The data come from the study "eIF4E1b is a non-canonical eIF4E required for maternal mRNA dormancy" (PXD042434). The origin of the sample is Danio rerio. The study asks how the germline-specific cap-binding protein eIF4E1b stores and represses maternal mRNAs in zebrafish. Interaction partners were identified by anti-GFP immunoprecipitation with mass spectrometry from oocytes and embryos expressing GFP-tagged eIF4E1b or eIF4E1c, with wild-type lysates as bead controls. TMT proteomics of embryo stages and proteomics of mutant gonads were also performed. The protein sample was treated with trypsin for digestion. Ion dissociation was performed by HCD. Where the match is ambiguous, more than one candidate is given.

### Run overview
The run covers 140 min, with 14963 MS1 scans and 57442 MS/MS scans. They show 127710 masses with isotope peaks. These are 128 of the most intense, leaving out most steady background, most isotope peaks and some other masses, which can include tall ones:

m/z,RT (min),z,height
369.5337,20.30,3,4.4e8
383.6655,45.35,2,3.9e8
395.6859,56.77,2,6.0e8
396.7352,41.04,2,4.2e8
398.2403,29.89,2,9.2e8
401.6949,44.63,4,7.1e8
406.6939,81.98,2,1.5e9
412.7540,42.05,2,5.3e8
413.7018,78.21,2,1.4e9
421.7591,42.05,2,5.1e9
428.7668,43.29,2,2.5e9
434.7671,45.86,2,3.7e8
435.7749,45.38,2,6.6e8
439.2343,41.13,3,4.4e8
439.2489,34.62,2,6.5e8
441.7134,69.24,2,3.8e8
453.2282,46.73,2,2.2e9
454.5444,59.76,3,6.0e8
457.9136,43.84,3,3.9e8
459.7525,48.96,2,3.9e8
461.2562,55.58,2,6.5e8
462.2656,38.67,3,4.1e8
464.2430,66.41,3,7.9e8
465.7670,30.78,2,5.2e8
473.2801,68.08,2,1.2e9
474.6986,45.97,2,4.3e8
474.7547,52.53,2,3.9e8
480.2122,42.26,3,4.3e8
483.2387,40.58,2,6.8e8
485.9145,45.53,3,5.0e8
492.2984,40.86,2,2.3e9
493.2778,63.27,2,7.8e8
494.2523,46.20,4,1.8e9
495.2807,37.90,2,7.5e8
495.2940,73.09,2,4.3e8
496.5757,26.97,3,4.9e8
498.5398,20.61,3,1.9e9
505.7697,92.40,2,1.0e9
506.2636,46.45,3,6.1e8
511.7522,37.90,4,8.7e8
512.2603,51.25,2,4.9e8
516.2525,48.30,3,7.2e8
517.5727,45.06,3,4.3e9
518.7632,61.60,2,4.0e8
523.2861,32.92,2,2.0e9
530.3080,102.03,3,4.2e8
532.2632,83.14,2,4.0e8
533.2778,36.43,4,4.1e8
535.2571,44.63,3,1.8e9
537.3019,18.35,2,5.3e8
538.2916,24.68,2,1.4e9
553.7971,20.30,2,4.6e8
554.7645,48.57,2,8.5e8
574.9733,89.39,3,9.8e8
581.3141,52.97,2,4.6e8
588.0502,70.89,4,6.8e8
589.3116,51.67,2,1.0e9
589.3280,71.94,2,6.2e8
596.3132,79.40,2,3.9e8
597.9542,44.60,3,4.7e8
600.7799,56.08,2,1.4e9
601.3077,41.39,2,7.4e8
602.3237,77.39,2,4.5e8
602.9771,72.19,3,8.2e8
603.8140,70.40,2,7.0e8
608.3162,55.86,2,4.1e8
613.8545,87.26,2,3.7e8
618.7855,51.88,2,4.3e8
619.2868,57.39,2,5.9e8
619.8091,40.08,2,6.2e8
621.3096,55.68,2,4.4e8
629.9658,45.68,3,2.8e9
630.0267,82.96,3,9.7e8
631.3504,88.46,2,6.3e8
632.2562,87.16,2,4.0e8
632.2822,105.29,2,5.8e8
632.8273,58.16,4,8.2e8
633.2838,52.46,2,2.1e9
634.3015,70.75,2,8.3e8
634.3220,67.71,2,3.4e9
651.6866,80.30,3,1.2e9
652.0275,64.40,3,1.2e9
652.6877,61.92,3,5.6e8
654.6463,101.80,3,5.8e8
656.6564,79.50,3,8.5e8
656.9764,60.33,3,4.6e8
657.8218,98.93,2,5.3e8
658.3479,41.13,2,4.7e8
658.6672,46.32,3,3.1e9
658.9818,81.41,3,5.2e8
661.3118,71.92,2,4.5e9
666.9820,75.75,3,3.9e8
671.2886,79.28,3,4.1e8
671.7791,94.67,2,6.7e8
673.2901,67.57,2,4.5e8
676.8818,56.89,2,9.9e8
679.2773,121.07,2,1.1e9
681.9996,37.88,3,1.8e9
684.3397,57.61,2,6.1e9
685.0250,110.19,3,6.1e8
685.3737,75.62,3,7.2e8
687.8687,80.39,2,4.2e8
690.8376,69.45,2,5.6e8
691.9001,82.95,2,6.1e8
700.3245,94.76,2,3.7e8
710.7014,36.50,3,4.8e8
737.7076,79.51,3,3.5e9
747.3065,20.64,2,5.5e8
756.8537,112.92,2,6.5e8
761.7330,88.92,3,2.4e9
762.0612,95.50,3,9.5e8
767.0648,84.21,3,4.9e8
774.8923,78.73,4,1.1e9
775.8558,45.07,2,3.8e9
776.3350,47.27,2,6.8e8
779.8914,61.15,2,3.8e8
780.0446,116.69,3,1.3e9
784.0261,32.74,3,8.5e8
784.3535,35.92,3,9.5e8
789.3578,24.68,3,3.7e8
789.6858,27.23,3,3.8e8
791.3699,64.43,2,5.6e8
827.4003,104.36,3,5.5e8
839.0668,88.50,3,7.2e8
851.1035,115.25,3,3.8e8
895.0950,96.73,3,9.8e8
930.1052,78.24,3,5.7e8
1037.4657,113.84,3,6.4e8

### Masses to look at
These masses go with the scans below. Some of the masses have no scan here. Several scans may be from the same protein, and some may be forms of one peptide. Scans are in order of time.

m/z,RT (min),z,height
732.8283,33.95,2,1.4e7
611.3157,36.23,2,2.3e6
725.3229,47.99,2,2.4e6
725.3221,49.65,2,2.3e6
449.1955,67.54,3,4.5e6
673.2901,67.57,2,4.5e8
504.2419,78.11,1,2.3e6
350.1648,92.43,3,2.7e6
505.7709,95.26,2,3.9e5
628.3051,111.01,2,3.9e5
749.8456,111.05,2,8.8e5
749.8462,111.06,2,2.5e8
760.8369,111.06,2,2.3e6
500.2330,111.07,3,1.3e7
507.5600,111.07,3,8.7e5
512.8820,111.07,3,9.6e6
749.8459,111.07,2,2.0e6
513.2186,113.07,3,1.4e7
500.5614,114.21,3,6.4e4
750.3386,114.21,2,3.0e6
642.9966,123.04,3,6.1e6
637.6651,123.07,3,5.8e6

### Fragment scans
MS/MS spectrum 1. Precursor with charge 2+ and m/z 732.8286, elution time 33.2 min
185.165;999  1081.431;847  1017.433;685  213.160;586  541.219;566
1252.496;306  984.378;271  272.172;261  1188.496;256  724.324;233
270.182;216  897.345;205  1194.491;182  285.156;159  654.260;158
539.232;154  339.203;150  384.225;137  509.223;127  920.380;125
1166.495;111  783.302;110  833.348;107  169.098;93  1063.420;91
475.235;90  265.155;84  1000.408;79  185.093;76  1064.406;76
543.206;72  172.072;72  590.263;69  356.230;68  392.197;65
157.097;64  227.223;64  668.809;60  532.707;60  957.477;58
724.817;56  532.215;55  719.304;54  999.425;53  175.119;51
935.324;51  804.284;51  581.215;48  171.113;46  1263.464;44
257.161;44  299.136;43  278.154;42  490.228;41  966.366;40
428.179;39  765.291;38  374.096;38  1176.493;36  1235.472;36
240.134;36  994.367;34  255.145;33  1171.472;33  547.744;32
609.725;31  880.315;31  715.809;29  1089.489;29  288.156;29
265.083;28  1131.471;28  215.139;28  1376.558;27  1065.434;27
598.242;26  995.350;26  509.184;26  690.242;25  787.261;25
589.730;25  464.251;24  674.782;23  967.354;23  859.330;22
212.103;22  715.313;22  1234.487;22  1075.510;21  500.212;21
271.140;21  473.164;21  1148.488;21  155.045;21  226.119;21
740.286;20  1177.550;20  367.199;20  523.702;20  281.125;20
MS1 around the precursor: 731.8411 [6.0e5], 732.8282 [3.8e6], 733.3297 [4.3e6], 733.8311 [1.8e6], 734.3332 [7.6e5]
Peptide: VLGNPSNEDM(+15.99)NMK - 99%
Ion assignments: 157.10 (internal PS-CO) | 171.11 (internal LG) | 172.07 (internal GN) | 185.09 (internal PS) | 185.17 (a2) | 212.10 (internal NP) | 213.16 (b2) | 270.18 (b3) | 278.15 (y2) | 281.13 (internal NPS-H2O) | 285.16 (internal LGN) | 299.14 (internal NPS) | 356.23 (a4) | 367.20 (b4-NH3) | 384.23 (b4) | 392.20 (y3) | 428.18 (internal PSNE) | 464.25 (b5-NH3) | 475.24 (y4-CH4SO) | 509.22 (y9-CH4SO 2+) | 532.22 (y9-H2O 2+) | 532.71 (y9-NH3 2+) | 539.23 (y4) | 541.22 (y9 2+) | 543.21 (internal PSNED) | 589.73 (y10-NH3 2+) | 590.26 (y5-CH4SO) | 598.24 (y10 2+) | 654.26 (y5) | 674.78 (y12-NH3 2+) | 690.24 (internal PSNEDM(+15.99)) | 719.30 (y6-CH4SO) | 765.29 (y6-H2O) | 783.30 (y6) | 833.35 (y7-CH4SO) | 880.32 (y7-NH3) | 897.35 (y7) | 920.38 (y8-CH4SO) | 966.37 (y8-H2O) | 967.35 (y8-NH3) | 984.38 (y8) | 1017.43 (y9-CH4SO) | 1063.42 (y9-H2O) | 1064.41 (y9-NH3) | 1081.43 (y9) | 1131.47 (y10-CH4SO) | 1188.50 (y11-CH4SO) | 1234.49 (y11-H2O) | 1235.47 (y11-NH3) | 1252.50 (y11)

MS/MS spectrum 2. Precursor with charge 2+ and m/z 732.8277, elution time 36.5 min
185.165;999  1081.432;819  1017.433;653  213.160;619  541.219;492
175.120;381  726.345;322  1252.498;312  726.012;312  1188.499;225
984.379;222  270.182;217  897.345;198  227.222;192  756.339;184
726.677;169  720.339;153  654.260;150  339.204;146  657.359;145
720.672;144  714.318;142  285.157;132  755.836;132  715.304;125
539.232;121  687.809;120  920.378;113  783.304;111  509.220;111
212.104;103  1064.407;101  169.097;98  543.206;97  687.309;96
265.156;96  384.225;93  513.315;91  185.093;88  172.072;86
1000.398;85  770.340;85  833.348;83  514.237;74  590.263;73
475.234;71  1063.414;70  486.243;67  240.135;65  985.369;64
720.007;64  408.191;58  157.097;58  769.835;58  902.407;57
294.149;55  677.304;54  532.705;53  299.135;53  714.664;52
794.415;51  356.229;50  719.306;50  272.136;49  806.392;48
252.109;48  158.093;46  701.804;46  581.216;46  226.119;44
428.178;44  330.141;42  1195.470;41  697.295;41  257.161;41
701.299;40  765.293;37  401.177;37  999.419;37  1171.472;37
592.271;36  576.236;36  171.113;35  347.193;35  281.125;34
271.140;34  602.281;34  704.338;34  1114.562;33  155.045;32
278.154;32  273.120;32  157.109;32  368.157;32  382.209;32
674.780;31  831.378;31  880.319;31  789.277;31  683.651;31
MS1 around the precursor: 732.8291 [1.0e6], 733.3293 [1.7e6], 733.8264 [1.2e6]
Same precursor as scan 1, but 3 min later. A modification may sit on another residue here, which would move the fragments between the two sites. Shared peaks include scan 1's y4, y5, y6, y7, y8, y9, y9 2+ and y11.
Peptide: VLGNPSNEDMNM(+15.99)K - 98%
Ion assignments: 157.10 (internal PS-CO) | 171.11 (internal LG) | 172.07 (internal GN) | 185.09 (internal PS) | 185.17 (a2) | 212.10 (internal NP) | 213.16 (b2) | 270.18 (b3) | 281.13 (internal NPS-H2O) | 285.16 (internal LGN) | 294.15 (y2) | 299.14 (internal NPS) | 356.23 (a4) | 382.21 (internal LGNP) | 384.23 (b4) | 408.19 (y3) | 428.18 (internal PSNE) | 475.23 (y4-CH4SO) | 509.22 (y9-CH4SO 2+) | 532.71 (y9-NH3 2+) | 539.23 (y4) | 541.22 (y9 2+) | 543.21 (internal PSNED) | 590.26 (y5-CH4SO) | 654.26 (y5) | 674.78 (y12-NH3 2+) | 719.31 (y6-CH4SO) | 765.29 (y6-H2O) | 783.30 (y6) | 833.35 (y7-CH4SO) | 880.32 (y7-NH3) | 897.35 (y7) | 920.38 (y8-CH4SO) | 984.38 (y8) | 1017.43 (y9-CH4SO) | 1063.41 (y9-H2O) | 1064.41 (y9-NH3) | 1081.43 (y9) | 1188.50 (y11-CH4SO) | 1195.47 (y10) | 1252.50 (y11)

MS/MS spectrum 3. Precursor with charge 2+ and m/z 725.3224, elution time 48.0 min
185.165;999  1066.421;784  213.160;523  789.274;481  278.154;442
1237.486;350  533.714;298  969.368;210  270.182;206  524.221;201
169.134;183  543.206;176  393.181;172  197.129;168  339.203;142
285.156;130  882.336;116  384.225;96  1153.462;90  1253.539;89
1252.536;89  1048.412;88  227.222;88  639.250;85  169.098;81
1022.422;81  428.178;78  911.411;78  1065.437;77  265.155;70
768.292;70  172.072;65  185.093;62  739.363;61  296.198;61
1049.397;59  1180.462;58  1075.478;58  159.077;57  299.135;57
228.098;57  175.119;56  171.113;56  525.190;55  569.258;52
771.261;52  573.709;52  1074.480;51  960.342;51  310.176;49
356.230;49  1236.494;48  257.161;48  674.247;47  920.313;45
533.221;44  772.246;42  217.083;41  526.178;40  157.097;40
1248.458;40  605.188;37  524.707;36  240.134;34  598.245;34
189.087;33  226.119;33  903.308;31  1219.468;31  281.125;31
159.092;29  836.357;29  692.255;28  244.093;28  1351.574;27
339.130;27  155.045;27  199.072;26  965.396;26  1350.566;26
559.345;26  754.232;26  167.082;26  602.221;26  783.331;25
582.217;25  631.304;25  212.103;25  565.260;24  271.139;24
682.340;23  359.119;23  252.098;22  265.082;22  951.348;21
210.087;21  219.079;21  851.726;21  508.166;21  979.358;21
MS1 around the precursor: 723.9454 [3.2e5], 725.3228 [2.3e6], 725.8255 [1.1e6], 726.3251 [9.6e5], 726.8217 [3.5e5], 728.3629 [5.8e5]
Compared with scan 2, this peptide measures about 15.01 Da lighter. The peaks in common include that scan's b2, b3 and b4. Shifted by that mass: that scan's y3 to 393.18, y4 to 524.22, y5 to 639.25, y6 to 768.29, y7 to 882.34.
Peptide: VLGNPSNEDMN(+0.98)MK - 99%
Ion assignments: 157.10 (internal PS-CO) | 167.08 (internal PS-H2O) | 171.11 (internal LG) | 172.07 (internal GN) | 185.09 (internal PS) | 185.17 (a2) | 212.10 (internal NP) | 213.16 (b2) | 244.09 (internal NE) | 270.18 (b3) | 278.15 (y2) | 281.13 (internal NPS-H2O) | 285.16 (internal LGN) | 299.14 (internal NPS) | 356.23 (a4) | 359.12 (internal NED) | 384.23 (b4) | 393.18 (y3) | 428.18 (internal PSNE) | 524.22 (y4) | 524.71 (y9-H2O 2+) | 533.71 (y9 2+) | 543.21 (internal PSNED) | 582.22 (y10-NH3 2+) | 639.25 (y5) | 674.25 (internal PSNEDM) | 768.29 (y6) | 882.34 (y7) | 951.35 (y8-H2O) | 969.37 (y8) | 1048.41 (y9-H2O) | 1049.40 (y9-NH3) | 1066.42 (y9) | 1180.46 (y10) | 1219.47 (y11-H2O) | 1237.49 (y11) | 1350.57 (y12) | 1351.57 (y12 isotope)

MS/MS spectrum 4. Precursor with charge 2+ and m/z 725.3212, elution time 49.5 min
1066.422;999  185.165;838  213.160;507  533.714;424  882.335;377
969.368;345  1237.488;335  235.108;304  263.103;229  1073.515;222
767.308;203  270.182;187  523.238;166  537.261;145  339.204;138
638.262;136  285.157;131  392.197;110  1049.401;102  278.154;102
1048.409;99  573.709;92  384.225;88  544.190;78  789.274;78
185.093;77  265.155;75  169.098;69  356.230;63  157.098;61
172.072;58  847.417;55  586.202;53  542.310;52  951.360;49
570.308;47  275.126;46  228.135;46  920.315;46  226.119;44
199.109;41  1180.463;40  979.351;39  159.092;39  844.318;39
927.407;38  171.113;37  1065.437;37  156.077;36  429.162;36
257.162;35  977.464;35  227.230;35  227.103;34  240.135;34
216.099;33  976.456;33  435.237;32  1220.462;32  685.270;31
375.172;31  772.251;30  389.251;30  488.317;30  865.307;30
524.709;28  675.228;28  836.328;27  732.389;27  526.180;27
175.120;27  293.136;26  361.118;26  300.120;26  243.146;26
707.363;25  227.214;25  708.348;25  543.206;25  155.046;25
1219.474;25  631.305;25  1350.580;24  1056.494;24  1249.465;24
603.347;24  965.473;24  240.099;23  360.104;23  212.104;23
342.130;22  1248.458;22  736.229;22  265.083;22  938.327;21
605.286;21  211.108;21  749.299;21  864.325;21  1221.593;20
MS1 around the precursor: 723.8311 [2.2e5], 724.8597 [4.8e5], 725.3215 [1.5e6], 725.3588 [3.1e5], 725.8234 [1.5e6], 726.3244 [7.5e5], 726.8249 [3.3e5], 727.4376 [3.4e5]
Same precursor as scan 3, but 2 min later. A modification may sit on another residue here, which would move the fragments between the two sites. The peaks in common include that scan's y2, y7, y8, y9, y9 2+, y10, y11 and y12.
Peptide: VLGNPSN(+0.98)EDMNMK - 99%
Ion assignments: 157.10 (internal PS-CO) | 171.11 (internal LG) | 172.07 (internal GN) | 185.09 (internal PS) | 185.17 (a2) | 212.10 (internal NP) | 213.16 (b2) | 270.18 (b3) | 278.15 (y2) | 285.16 (internal LGN) | 300.12 (internal PSN(+0.98)) | 356.23 (a4) | 360.10 (internal N(+0.98)ED) | 361.12 (internal DMN) | 375.17 (y3-NH3) | 384.23 (b4) | 392.20 (y3) | 429.16 (internal PSN(+0.98)E) | 523.24 (y4) | 524.71 (y9-H2O 2+) | 533.71 (y9 2+) | 544.19 (internal PSN(+0.98)ED) | 638.26 (y5) | 675.23 (internal PSN(+0.98)EDM) | 749.30 (y6-H2O) | 767.31 (y6) | 864.33 (y7-H2O) | 865.31 (y7-NH3) | 882.34 (y7) | 927.41 (b9) | 951.36 (y8-H2O) | 969.37 (y8) | 1048.41 (y9-H2O) | 1049.40 (y9-NH3) | 1066.42 (y9) | 1180.46 (y10) | 1219.47 (y11-H2O) | 1220.46 (y11-NH3) | 1237.49 (y11) | 1350.58 (y12)

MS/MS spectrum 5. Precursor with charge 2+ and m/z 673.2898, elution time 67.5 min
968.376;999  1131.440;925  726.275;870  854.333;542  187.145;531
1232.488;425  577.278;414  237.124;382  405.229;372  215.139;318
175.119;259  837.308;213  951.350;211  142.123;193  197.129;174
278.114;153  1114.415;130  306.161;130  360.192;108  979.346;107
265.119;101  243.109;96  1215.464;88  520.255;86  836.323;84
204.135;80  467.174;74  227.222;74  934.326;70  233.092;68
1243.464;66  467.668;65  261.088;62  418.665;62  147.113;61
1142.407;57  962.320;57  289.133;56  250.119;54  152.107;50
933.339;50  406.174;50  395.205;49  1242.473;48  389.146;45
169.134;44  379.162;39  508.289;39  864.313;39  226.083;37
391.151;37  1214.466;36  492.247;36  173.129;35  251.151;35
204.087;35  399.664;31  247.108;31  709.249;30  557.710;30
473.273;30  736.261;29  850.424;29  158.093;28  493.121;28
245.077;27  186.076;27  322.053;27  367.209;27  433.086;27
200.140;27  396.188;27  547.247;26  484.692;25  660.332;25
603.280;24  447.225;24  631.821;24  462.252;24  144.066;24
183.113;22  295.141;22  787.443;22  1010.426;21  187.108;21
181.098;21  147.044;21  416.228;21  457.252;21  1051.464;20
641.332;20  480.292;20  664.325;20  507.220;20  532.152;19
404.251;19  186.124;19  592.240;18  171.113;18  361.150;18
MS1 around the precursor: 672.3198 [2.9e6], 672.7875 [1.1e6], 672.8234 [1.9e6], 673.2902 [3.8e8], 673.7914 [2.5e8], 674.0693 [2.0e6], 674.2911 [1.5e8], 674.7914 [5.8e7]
Peptide: ITYNQC[+45.9877]GDVMR - 90%
Ion assignments: 158.09 (y1-NH3) | 175.12 (y1) | 187.15 (a2) | 197.13 (b2-H2O) | 215.14 (b2) | 237.12 (internal TY-CO) | 243.11 (internal NQ) | 247.11 (internal TY-H2O) | 250.12 (internal YN-CO) | 265.12 (internal TY) | 278.11 (internal YN) | 289.13 (y2-NH3) | 306.16 (y2) | 322.05 (internal C[+45.9877]GD) | 360.19 (b3-H2O) | 361.15 (internal TYN-H2O) | 379.16 (internal TYN) | 405.23 (y3) | 406.17 (internal YNQ) | 418.67 (y7-H2O 2+) | 484.69 (y8 2+) | 492.25 (b4) | 507.22 (internal TYNQ) | 520.26 (y4) | 557.71 (y9-NH3 2+) | 577.28 (y5) | 603.28 (b5-NH3) | 709.25 (y6-NH3) | 726.28 (y6) | 836.32 (y7-H2O) | 837.31 (y7-NH3) | 854.33 (y7) | 951.35 (y8-NH3) | 968.38 (y8) | 1114.42 (y9-NH3) | 1131.44 (y9) | 1215.46 (y10-NH3) | 1232.49 (y10)

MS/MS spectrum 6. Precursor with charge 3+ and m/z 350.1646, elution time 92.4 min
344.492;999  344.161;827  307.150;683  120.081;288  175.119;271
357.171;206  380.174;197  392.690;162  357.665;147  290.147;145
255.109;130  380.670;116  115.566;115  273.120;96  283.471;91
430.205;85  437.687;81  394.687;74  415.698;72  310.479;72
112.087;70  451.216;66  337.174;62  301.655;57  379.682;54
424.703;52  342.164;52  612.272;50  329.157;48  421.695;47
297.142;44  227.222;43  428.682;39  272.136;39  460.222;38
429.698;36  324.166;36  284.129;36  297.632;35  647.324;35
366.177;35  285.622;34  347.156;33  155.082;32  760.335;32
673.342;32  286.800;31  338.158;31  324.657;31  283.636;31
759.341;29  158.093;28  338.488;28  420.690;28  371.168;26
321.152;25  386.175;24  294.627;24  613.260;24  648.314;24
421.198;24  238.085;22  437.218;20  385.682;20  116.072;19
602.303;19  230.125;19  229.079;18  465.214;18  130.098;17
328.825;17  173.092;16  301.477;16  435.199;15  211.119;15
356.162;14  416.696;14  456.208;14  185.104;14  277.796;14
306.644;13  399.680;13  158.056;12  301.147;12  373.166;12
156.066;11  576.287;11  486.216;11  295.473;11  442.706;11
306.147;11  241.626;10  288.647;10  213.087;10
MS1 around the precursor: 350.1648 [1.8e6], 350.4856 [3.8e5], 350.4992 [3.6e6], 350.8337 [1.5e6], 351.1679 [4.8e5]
Peptide: no confident match

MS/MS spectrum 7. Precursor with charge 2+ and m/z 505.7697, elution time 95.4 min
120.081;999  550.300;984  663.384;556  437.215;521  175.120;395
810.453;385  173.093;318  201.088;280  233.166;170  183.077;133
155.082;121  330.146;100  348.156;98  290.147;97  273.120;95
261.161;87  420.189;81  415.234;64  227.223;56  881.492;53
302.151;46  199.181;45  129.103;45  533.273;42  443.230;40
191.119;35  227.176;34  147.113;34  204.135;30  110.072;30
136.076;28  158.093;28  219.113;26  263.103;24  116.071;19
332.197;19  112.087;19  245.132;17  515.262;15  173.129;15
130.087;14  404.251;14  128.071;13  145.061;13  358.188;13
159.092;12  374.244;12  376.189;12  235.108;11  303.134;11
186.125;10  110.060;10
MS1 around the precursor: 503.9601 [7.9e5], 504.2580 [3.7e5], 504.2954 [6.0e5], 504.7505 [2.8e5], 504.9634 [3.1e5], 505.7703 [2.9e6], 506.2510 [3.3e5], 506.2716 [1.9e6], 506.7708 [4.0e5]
Peptide: EAFLLFDR - 99%
Ion assignments: 112.09 (Imm-R-NH3) | 120.08 (Imm-F) | 158.09 (y1-NH3) | 173.09 (a2) | 175.12 (y1) | 183.08 (b2-H2O) | 191.12 (internal AF-CO) | 199.18 (internal LL-CO) | 201.09 (b2) | 219.11 (internal AF) | 227.18 (internal LL) | 233.17 (internal FL-CO) | 235.11 (internal FD-CO) | 261.16 (internal FL) | 263.10 (internal FD) | 273.12 (y2-NH3) | 290.15 (y2) | 330.15 (b3-H2O) | 332.20 (y5 2+) | 348.16 (b3) | 374.24 (internal FLL) | 376.19 (internal LFD) | 420.19 (y3-NH3) | 437.22 (y3) | 443.23 (b4-H2O) | 533.27 (y4-NH3) | 550.30 (y4) | 663.38 (y5) | 810.45 (y6) | 881.49 (y7)

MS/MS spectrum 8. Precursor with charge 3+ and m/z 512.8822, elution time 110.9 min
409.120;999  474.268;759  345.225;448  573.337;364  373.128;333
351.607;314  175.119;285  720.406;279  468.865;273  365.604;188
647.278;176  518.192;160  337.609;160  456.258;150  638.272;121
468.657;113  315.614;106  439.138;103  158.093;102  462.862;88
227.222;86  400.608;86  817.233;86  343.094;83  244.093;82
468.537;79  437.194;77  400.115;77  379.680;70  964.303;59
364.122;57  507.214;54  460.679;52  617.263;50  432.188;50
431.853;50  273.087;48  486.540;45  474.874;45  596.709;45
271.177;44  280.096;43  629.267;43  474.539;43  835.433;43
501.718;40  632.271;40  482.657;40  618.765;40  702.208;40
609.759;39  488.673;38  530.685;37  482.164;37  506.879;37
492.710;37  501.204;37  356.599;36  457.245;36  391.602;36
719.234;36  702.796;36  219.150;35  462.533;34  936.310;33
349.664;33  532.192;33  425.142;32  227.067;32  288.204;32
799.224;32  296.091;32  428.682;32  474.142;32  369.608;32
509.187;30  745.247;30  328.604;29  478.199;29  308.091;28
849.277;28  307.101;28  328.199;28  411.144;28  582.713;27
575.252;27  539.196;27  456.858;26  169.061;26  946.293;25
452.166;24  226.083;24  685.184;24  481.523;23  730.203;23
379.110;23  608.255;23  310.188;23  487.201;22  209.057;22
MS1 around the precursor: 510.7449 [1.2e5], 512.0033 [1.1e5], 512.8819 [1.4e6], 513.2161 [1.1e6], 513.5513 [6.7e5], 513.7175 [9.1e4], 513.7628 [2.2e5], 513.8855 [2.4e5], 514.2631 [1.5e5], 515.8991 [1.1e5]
Peptide: DQGSFEDFVEGLR plus a calcium ion in place of two protons (+37.947 Da), site not determined - 90%
Ion assignments: 158.09 (y1-NH3) | 175.12 (y1) | 226.08 (b2-H2O) | 227.07 (b2-NH3) | 244.09 (b2) | 271.18 (y2-NH3) | 288.20 (y2) | 328.20 (y3-NH3) | 345.23 (y3) | 431.85 (y11 3+) | 432.19 (y11 3+ isotope) | 456.26 (y4-H2O) | 457.25 (y4-NH3) | 474.27 (y4) | 474.54 (y12 3+) | 474.87 (y12 3+ isotope) | 492.71 (y8-H2O 2+) | 501.72 (y8 2+) | 506.88 (p-H2O 3+) | 507.21 (p-H2O 3+ isotope) | 518.19 (b5-NH3) | 573.34 (y5) | 575.25 (y9 2+) | 609.76 (y10-H2O 2+) | 618.77 (y10 2+) | 638.27 (y11-H2O 2+) | 647.28 (y11 2+) | 685.18 (b6-NH3) | 702.21 (b6) | 702.80 (y12-NH3 2+) | 720.41 (y6) | 799.22 (b7-H2O) | 817.23 (b7) | 835.43 (y7) | 936.31 (a8) | 946.29 (b8-H2O) | 964.30 (b8)

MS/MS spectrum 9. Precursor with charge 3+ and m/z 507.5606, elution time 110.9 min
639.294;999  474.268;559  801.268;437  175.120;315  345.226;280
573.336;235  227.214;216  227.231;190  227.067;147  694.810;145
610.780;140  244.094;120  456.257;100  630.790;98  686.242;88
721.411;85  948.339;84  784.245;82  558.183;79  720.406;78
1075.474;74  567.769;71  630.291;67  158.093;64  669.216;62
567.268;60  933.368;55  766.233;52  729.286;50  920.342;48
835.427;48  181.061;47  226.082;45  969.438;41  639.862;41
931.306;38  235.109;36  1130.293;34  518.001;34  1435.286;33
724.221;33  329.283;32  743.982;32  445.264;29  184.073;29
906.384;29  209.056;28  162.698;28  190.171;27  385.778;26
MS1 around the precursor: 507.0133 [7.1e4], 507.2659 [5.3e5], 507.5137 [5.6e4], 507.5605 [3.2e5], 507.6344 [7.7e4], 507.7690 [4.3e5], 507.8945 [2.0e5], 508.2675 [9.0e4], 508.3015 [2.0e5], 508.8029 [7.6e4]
Compared with scan 8, the neutral mass is about 15.96 Da lighter. Recurring here: that scan's b2, y1, y3, y4, y5, y6 and y7. Moved by the same mass, divided by the ion's charge: scan 8's b6 to 686.24, b7 to 801.27, b8 to 948.34, y9 2+ to 567.27, y10 2+ to 610.78.
Peptide: DQGSFEDFVEGLR with a sodium ion in place of a proton (+21.982 Da); the site is not settled - 90%
Ion assignments: 158.09 (y1-NH3) | 175.12 (y1) | 226.08 (b2-H2O) | 227.07 (b2-NH3) | 235.11 (internal SF) | 244.09 (b2) | 345.23 (y3) | 456.26 (y4-H2O) | 474.27 (y4) | 567.27 (y9 2+) | 567.77 (y9 2+ isotope) | 573.34 (y5) | 610.78 (y10 2+) | 630.29 (y11-H2O 2+) | 630.79 (y11-H2O 2+ isotope) | 639.29 (y11 2+) | 669.22 (b6-NH3) | 686.24 (b6) | 694.81 (y12-NH3 2+) | 720.41 (y6) | 784.25 (b7-NH3) | 801.27 (b7) | 835.43 (y7) | 920.34 (a8) | 931.31 (b8-NH3) | 948.34 (b8) | 969.44 (y8-NH3)

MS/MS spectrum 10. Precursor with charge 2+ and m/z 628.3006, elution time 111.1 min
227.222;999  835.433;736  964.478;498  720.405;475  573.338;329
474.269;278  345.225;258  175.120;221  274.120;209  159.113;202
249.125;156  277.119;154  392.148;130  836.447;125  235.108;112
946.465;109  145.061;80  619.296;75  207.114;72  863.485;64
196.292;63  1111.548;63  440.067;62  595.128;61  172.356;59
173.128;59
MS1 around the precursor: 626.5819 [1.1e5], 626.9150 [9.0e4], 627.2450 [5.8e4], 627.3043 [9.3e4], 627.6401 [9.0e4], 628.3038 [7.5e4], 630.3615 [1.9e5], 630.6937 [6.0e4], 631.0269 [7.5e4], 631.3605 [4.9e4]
Against scan 9, this peptide measures about 265.07 Da lighter. The peaks in common include that scan's y1, y3, y4, y5, y6 and y7.
Peptide: GSFEDFVEGLR - 99%
Ion assignments: 145.06 (b2) | 175.12 (y1) | 207.11 (internal SF-CO) | 235.11 (internal SF) | 249.13 (internal FE-CO) | 274.12 (b3-H2O) | 277.12 (internal FE) | 345.23 (y3) | 392.15 (internal FED) | 474.27 (y4) | 573.34 (y5) | 619.30 (p-H2O 2+) | 720.41 (y6) | 835.43 (y7) | 946.47 (y8-H2O) | 964.48 (y8) | 1111.55 (y9)

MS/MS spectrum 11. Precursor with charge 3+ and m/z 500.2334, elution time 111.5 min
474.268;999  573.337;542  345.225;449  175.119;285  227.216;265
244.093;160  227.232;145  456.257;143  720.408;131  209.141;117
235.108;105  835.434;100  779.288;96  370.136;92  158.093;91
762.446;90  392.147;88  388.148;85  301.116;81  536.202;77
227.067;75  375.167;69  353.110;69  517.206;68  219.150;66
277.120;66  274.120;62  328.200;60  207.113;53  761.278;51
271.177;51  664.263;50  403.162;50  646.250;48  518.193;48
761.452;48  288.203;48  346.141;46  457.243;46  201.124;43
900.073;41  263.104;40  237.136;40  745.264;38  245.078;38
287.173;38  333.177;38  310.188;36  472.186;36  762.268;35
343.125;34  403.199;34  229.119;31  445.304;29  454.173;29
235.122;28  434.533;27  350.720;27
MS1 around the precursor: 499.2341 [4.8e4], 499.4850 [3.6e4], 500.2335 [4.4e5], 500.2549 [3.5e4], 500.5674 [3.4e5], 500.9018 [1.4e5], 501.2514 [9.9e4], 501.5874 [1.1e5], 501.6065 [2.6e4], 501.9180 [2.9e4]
Compared with scan 9, the neutral mass is about 21.98 Da lighter. The peaks in common include scan 9's b2, y1, y3, y4, y5, y6 and y7. Moved by the same mass: that scan's b6 to 664.26, b7 to 779.29.
Peptide: DQGSFEDFVEGLR - 99%
Ion assignments: 158.09 (y1-NH3) | 175.12 (y1) | 201.12 (internal VE-CO) | 207.11 (internal SF-CO) | 227.07 (b2-NH3) | 229.12 (internal VE) | 235.11 (internal SF) | 244.09 (b2) | 245.08 (internal ED) | 263.10 (internal DF) | 271.18 (y2-NH3) | 277.12 (internal FE) | 287.17 (y5 2+) | 288.20 (y2) | 301.12 (b3) | 328.20 (y3-NH3) | 345.23 (y3) | 370.14 (b4-H2O) | 388.15 (b4) | 392.15 (internal FED) | 456.26 (y4-H2O) | 457.24 (y4-NH3) | 474.27 (y4) | 517.21 (b5-H2O) | 518.19 (b5-NH3) | 573.34 (y5) | 646.25 (b6-H2O) | 664.26 (b6) | 720.41 (y6) | 761.28 (b7-H2O) | 762.27 (b7-NH3) | 779.29 (b7) | 835.43 (y7)

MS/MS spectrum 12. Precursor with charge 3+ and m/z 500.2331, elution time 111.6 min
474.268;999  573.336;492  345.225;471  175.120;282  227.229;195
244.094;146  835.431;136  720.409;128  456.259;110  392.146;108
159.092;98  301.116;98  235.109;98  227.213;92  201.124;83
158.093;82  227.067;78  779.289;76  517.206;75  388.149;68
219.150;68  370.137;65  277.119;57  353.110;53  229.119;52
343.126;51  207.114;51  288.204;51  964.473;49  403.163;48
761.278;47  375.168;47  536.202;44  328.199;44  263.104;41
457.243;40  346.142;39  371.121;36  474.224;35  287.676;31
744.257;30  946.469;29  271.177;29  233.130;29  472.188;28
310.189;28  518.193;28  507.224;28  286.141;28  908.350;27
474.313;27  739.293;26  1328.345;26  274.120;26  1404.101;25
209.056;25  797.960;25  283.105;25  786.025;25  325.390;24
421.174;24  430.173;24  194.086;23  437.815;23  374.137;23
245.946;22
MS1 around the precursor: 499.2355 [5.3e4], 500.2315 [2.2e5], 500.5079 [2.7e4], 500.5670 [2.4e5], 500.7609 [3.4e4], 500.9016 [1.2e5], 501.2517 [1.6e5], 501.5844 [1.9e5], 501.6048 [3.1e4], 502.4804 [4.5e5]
The same precursor as scan 11 and at about the same time. Shared peaks include scan 11's b7, y1, y2, y3, y4, y5, y6 and y7.
Peptide: DQGSFEDFVEGLR - 99%
Ion assignments: 158.09 (y1-NH3) | 175.12 (y1) | 201.12 (internal VE-CO) | 207.11 (internal SF-CO) | 227.07 (b2-NH3) | 229.12 (internal VE) | 235.11 (internal SF) | 244.09 (b2) | 263.10 (internal DF) | 271.18 (y2-NH3) | 277.12 (internal FE) | 283.11 (b3-H2O) | 286.14 (internal VEG) | 288.20 (y2) | 301.12 (b3) | 328.20 (y3-NH3) | 345.23 (y3) | 370.14 (b4-H2O) | 371.12 (b4-NH3) | 374.14 (internal FED-H2O) | 388.15 (b4) | 392.15 (internal FED) | 421.17 (internal GSFE) | 456.26 (y4-H2O) | 457.24 (y4-NH3) | 474.22 (y8-NH3 2+) | 474.27 (y4) | 517.21 (b5-H2O) | 518.19 (b5-NH3) | 573.34 (y5) | 720.41 (y6) | 761.28 (b7-H2O) | 779.29 (b7) | 835.43 (y7) | 908.35 (b8-H2O) | 946.47 (y8-H2O) | 964.47 (y8)

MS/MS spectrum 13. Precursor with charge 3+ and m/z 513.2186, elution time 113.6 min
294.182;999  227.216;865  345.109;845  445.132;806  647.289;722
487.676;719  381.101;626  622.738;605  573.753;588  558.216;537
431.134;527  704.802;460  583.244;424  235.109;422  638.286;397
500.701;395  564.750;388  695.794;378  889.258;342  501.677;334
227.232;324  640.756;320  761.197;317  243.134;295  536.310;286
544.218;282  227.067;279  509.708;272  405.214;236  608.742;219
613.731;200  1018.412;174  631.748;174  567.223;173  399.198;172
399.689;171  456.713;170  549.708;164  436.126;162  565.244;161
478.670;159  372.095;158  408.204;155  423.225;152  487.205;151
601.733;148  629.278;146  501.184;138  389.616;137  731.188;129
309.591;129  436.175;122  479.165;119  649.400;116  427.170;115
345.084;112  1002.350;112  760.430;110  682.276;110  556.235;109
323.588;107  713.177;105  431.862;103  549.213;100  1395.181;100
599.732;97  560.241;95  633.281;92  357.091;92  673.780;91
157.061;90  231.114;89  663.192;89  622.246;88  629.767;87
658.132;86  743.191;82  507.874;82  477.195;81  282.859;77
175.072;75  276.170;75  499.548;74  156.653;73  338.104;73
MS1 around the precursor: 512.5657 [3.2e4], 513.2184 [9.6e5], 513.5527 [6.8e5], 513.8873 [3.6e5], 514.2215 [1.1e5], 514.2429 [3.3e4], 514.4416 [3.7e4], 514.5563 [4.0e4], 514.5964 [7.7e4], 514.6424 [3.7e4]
Peptide: S(+79.97)DFSEDQILEFK - 35%; alternatively SDFS(+79.97)EDQILEFK - 30%
Ion assignments, assuming the first: 276.17 (y2-H2O) | 294.18 (y2) | 405.21 (y3-H2O) | 423.23 (y3) | 536.31 (y4) | 649.40 (y5) | 743.19 (b6-H2O) | 760.43 (y6-NH3) | 889.26 (b7) | 1002.35 (b8)

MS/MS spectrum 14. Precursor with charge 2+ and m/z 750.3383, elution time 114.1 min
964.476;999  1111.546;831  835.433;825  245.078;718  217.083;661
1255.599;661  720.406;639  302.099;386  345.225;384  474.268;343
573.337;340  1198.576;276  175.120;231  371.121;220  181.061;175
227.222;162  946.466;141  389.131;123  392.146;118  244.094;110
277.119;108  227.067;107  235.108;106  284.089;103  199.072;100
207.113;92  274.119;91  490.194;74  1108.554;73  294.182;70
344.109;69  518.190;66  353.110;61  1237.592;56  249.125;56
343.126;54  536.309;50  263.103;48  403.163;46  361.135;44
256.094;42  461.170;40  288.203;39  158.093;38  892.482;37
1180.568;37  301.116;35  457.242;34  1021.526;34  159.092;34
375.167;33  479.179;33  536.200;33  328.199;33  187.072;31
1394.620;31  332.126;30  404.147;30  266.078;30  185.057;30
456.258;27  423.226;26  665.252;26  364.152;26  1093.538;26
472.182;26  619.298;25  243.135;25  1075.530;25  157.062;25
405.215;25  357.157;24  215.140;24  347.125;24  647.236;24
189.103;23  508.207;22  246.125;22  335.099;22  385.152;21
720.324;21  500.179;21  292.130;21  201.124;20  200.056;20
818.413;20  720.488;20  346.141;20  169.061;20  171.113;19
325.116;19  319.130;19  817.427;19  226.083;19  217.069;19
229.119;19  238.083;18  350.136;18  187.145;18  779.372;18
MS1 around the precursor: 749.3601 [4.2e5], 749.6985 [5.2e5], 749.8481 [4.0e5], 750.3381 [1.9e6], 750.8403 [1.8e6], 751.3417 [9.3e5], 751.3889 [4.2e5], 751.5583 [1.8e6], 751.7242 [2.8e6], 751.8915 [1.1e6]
Against scan 11, the neutral mass is about 0.98 Da heavier. Shared peaks include scan 11's y1, y2, y3, y4, y5, y6 and y7. Shifted by that mass: that scan's b2 to 245.08, b3 to 302.10, b4 to 389.13.
Peptide: DQ(+0.98)GSFEDFVEGLR - 95%
Ion assignments: 158.09 (y1-NH3) | 171.11 (internal GL) | 175.12 (y1) | 187.07 (internal Q(+0.98)G) | 201.12 (internal VE-CO) | 207.11 (internal SF-CO) | 217.08 (a2) | 227.07 (b2-H2O) | 229.12 (internal VE) | 235.11 (internal SF) | 245.08 (b2) | 249.13 (internal FE-CO) | 263.10 (internal DF) | 274.12 (internal GSF-H2O) | 277.12 (internal FE) | 284.09 (b3-H2O) | 288.20 (y2) | 292.13 (internal GSF) | 302.10 (b3) | 328.20 (y3-NH3) | 345.23 (y3) | 346.14 (internal SFE-H2O) | 361.14 (a4) | 364.15 (internal SFE) | 371.12 (b4-H2O) | 389.13 (b4) | 392.15 (internal FED) | 456.26 (y4-H2O) | 457.24 (y4-NH3) | 474.27 (y4) | 479.18 (internal SFED) | 508.21 (a5) | 518.19 (b5-H2O) | 536.20 (b5) | 573.34 (y5) | 619.30 (y11-H2O 2+) | 647.24 (b6-H2O) | 720.41 (y6) | 817.43 (y7-H2O) | 818.41 (y7-NH3) | 835.43 (y7) | 946.47 (y8-H2O) | 964.48 (y8) | 1093.54 (y9-H2O) | 1111.55 (y9) | 1180.57 (y10-H2O) | 1198.58 (y10) | 1237.59 (y11-H2O) | 1255.60 (y11)

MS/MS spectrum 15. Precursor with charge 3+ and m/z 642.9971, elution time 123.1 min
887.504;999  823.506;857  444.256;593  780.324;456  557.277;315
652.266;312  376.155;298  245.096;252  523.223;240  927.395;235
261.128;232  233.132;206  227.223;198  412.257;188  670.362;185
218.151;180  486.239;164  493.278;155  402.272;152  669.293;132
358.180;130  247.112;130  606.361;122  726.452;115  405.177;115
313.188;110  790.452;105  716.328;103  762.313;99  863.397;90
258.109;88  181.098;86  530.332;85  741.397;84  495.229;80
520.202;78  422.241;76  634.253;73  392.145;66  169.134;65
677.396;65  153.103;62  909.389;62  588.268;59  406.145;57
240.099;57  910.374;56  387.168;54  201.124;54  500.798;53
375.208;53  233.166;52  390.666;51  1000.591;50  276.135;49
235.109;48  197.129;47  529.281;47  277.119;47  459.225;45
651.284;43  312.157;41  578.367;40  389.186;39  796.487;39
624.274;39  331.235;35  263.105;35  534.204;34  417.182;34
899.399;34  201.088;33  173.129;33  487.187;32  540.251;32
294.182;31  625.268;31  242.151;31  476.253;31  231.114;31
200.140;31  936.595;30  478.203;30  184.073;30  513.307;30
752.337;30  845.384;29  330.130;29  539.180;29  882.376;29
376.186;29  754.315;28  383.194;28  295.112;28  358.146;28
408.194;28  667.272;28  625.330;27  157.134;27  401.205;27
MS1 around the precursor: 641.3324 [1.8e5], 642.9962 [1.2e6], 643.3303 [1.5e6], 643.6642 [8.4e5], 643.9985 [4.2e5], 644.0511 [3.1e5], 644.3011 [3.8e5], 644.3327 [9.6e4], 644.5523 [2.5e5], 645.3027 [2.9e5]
Peptide: M(+15.99)LDFEQFLPM(+15.99)LQAIAK - 99%
Ion assignments: 197.13 (b2-CH4SO) | 200.14 (y2-H2O) | 201.12 (y2-NH3) | 218.15 (y2) | 233.13 (a2) | 235.11 (internal DF-CO) | 240.10 (internal EQ-H2O) | 242.15 (internal LQ) | 245.10 (internal PM(+15.99)) | 258.11 (internal EQ) | 261.13 (b2) | 263.11 (internal DF) | 276.14 (internal QF) | 277.12 (internal FE) | 312.16 (b3-CH4SO) | 313.19 (internal LQA) | 331.24 (y3) | 358.15 (b3-H2O) | 358.18 (internal LPM(+15.99)) | 376.16 (b3) | 376.19 (internal LDF) | 387.17 (internal FEQ-H2O) | 389.19 (internal M(+15.99)LQ) | 392.15 (internal DFE) | 402.27 (y4) | 405.18 (internal FEQ) | 412.26 (y8-CH4SO 2+) | 444.26 (y8 2+) | 459.23 (b4-CH4SO) | 486.24 (internal PM(+15.99)LQ) | 495.23 (a4) | 500.80 (y9 2+) | 513.31 (y5-NH3) | 520.20 (internal DFEQ) | 523.22 (b4) | 530.33 (y5) | 557.28 (internal PM(+15.99)LQA) | 588.27 (b5-CH4SO) | 624.27 (a5) | 634.25 (b5-H2O) | 652.27 (b5) | 670.36 (internal PM(+15.99)LQAI) | 716.33 (b6-CH4SO) | 726.45 (y7-CH4SO) | 762.31 (b6-H2O) | 780.32 (b6) | 790.45 (y7) | 823.51 (y8-CH4SO) | 863.40 (b7-CH4SO) | 887.50 (y8) | 899.40 (a7) | 909.39 (b7-H2O) | 910.37 (b7-NH3) | 927.40 (b7) | 936.60 (y9-CH4SO) | 1000.59 (y9)

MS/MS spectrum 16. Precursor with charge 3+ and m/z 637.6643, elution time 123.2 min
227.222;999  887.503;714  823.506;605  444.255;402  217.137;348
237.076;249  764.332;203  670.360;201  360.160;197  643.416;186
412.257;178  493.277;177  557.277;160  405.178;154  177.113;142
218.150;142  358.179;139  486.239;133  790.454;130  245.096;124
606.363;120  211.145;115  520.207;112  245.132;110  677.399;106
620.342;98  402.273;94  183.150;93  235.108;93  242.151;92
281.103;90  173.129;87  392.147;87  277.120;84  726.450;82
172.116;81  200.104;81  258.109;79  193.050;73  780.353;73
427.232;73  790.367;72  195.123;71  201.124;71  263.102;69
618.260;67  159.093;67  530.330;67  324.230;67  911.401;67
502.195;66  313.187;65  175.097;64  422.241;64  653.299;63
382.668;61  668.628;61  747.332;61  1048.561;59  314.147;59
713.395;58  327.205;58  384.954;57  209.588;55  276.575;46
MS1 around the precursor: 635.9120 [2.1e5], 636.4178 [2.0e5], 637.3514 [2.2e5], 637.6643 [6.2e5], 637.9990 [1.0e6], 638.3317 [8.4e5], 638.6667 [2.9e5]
Against scan 15, the neutral mass is about 16.00 Da lighter. The peaks in common include that scan's y2, y4, y5, y7, y8 and y8 2+. Moved by the same mass: scan 15's b2 to 245.13, b3 to 360.16, b6 to 764.33, b7 to 911.40.
Peptide: MLDFEQFLPM(+15.99)LQAIAK - 99%
Ion assignments: 201.12 (y2-NH3) | 217.14 (a2) | 218.15 (y2) | 245.13 (b2) | 313.19 (internal LQA) | 358.18 (internal LPM(+15.99)) | 360.16 (b3) | 392.15 (internal DFE) | 402.27 (y4) | 405.18 (internal FEQ) | 412.26 (y8-CH4SO 2+) | 444.26 (y8 2+) | 486.24 (internal PM(+15.99)LQ) | 520.21 (internal DFEQ) | 530.33 (y5) | 557.28 (internal PM(+15.99)LQA) | 618.26 (b5-H2O) | 643.42 (y6) | 670.36 (internal PM(+15.99)LQAI) | 726.45 (y7-CH4SO) | 764.33 (b6) | 790.45 (y7) | 823.51 (y8-CH4SO) | 887.50 (y8) | 911.40 (b7)

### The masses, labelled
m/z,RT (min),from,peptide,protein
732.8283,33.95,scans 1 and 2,VLGNPSNEDM(+15.99)NMK,a variant or close relative of Uncharacterized protein isoform X4 (A0A8M6Z3P2)
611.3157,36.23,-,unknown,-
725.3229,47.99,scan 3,VLGNPSNEDMN(+0.98)MK,a variant or close relative of Uncharacterized protein isoform X4 (A0A8M6Z3P2)
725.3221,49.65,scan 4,VLGNPSN(+0.98)EDMNMK,a variant or close relative of Uncharacterized protein isoform X4 (A0A8M6Z3P2)
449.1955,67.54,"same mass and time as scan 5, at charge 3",ITYNQC[+45.9877]GDVMR,Uncharacterized protein isoform X4 (A0A8M6Z3P2)
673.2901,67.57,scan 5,ITYNQC[+45.9877]GDVMR,Uncharacterized protein isoform X4 (A0A8M6Z3P2)
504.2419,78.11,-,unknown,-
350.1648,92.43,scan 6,unknown,-
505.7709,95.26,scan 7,EAFLLFDR,Uncharacterized protein isoform X4 (A0A8M6Z3P2)
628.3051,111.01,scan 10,GSFEDFVEGLR,a variant or close relative of Uncharacterized protein isoform X4 (A0A8M6Z3P2)
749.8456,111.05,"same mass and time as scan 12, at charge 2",DQGSFEDFVEGLR,a variant or close relative of Uncharacterized protein isoform X4 (A0A8M6Z3P2)
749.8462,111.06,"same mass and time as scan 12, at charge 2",DQGSFEDFVEGLR,a variant or close relative of Uncharacterized protein isoform X4 (A0A8M6Z3P2)
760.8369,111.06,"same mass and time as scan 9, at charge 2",DQGSFEDFVEGLR + a sodium ion in place of a proton (+21.982 Da) (site open),a variant or close relative of Uncharacterized protein isoform X4 (A0A8M6Z3P2)
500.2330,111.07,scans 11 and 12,DQGSFEDFVEGLR,a variant or close relative of Uncharacterized protein isoform X4 (A0A8M6Z3P2)
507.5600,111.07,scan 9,DQGSFEDFVEGLR with a sodium ion in place of a proton (+21.982 Da) (unlocalised),a variant or close relative of Uncharacterized protein isoform X4 (A0A8M6Z3P2)
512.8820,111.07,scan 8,"DQGSFEDFVEGLR plus a calcium ion in place of two protons (+37.947 Da), site not determined",a variant or close relative of Uncharacterized protein isoform X4 (A0A8M6Z3P2)
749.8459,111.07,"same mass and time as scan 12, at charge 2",DQGSFEDFVEGLR,a variant or close relative of Uncharacterized protein isoform X4 (A0A8M6Z3P2)
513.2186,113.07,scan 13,S(+79.97)DFSEDQILEFK (only a guess),"Uncharacterized protein isoform X4 (A0A8M6Z3P2), if the peptide is right"
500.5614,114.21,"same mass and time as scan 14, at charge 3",DQ(+0.98)GSFEDFVEGLR,a variant or close relative of Uncharacterized protein isoform X4 (A0A8M6Z3P2)
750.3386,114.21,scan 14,DQ(+0.98)GSFEDFVEGLR,a variant or close relative of Uncharacterized protein isoform X4 (A0A8M6Z3P2)
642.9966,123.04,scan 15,M(+15.99)LDFEQFLPM(+15.99)LQAIAK,a variant or close relative of Uncharacterized protein isoform X4 (A0A8M6Z3P2)
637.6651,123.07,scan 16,MLDFEQFLPM(+15.99)LQAIAK,a variant or close relative of Uncharacterized protein isoform X4 (A0A8M6Z3P2)

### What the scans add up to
- Scans 1, 2, 3, 4, 5, 7, 8, 9, 10, 11, 12, 14, 15 and 16: 6 peptides of Uncharacterized protein isoform X4 (hm:zehn1575, A0A8M6Z3P2) or of its close relatives. Scan 13 may belong here too.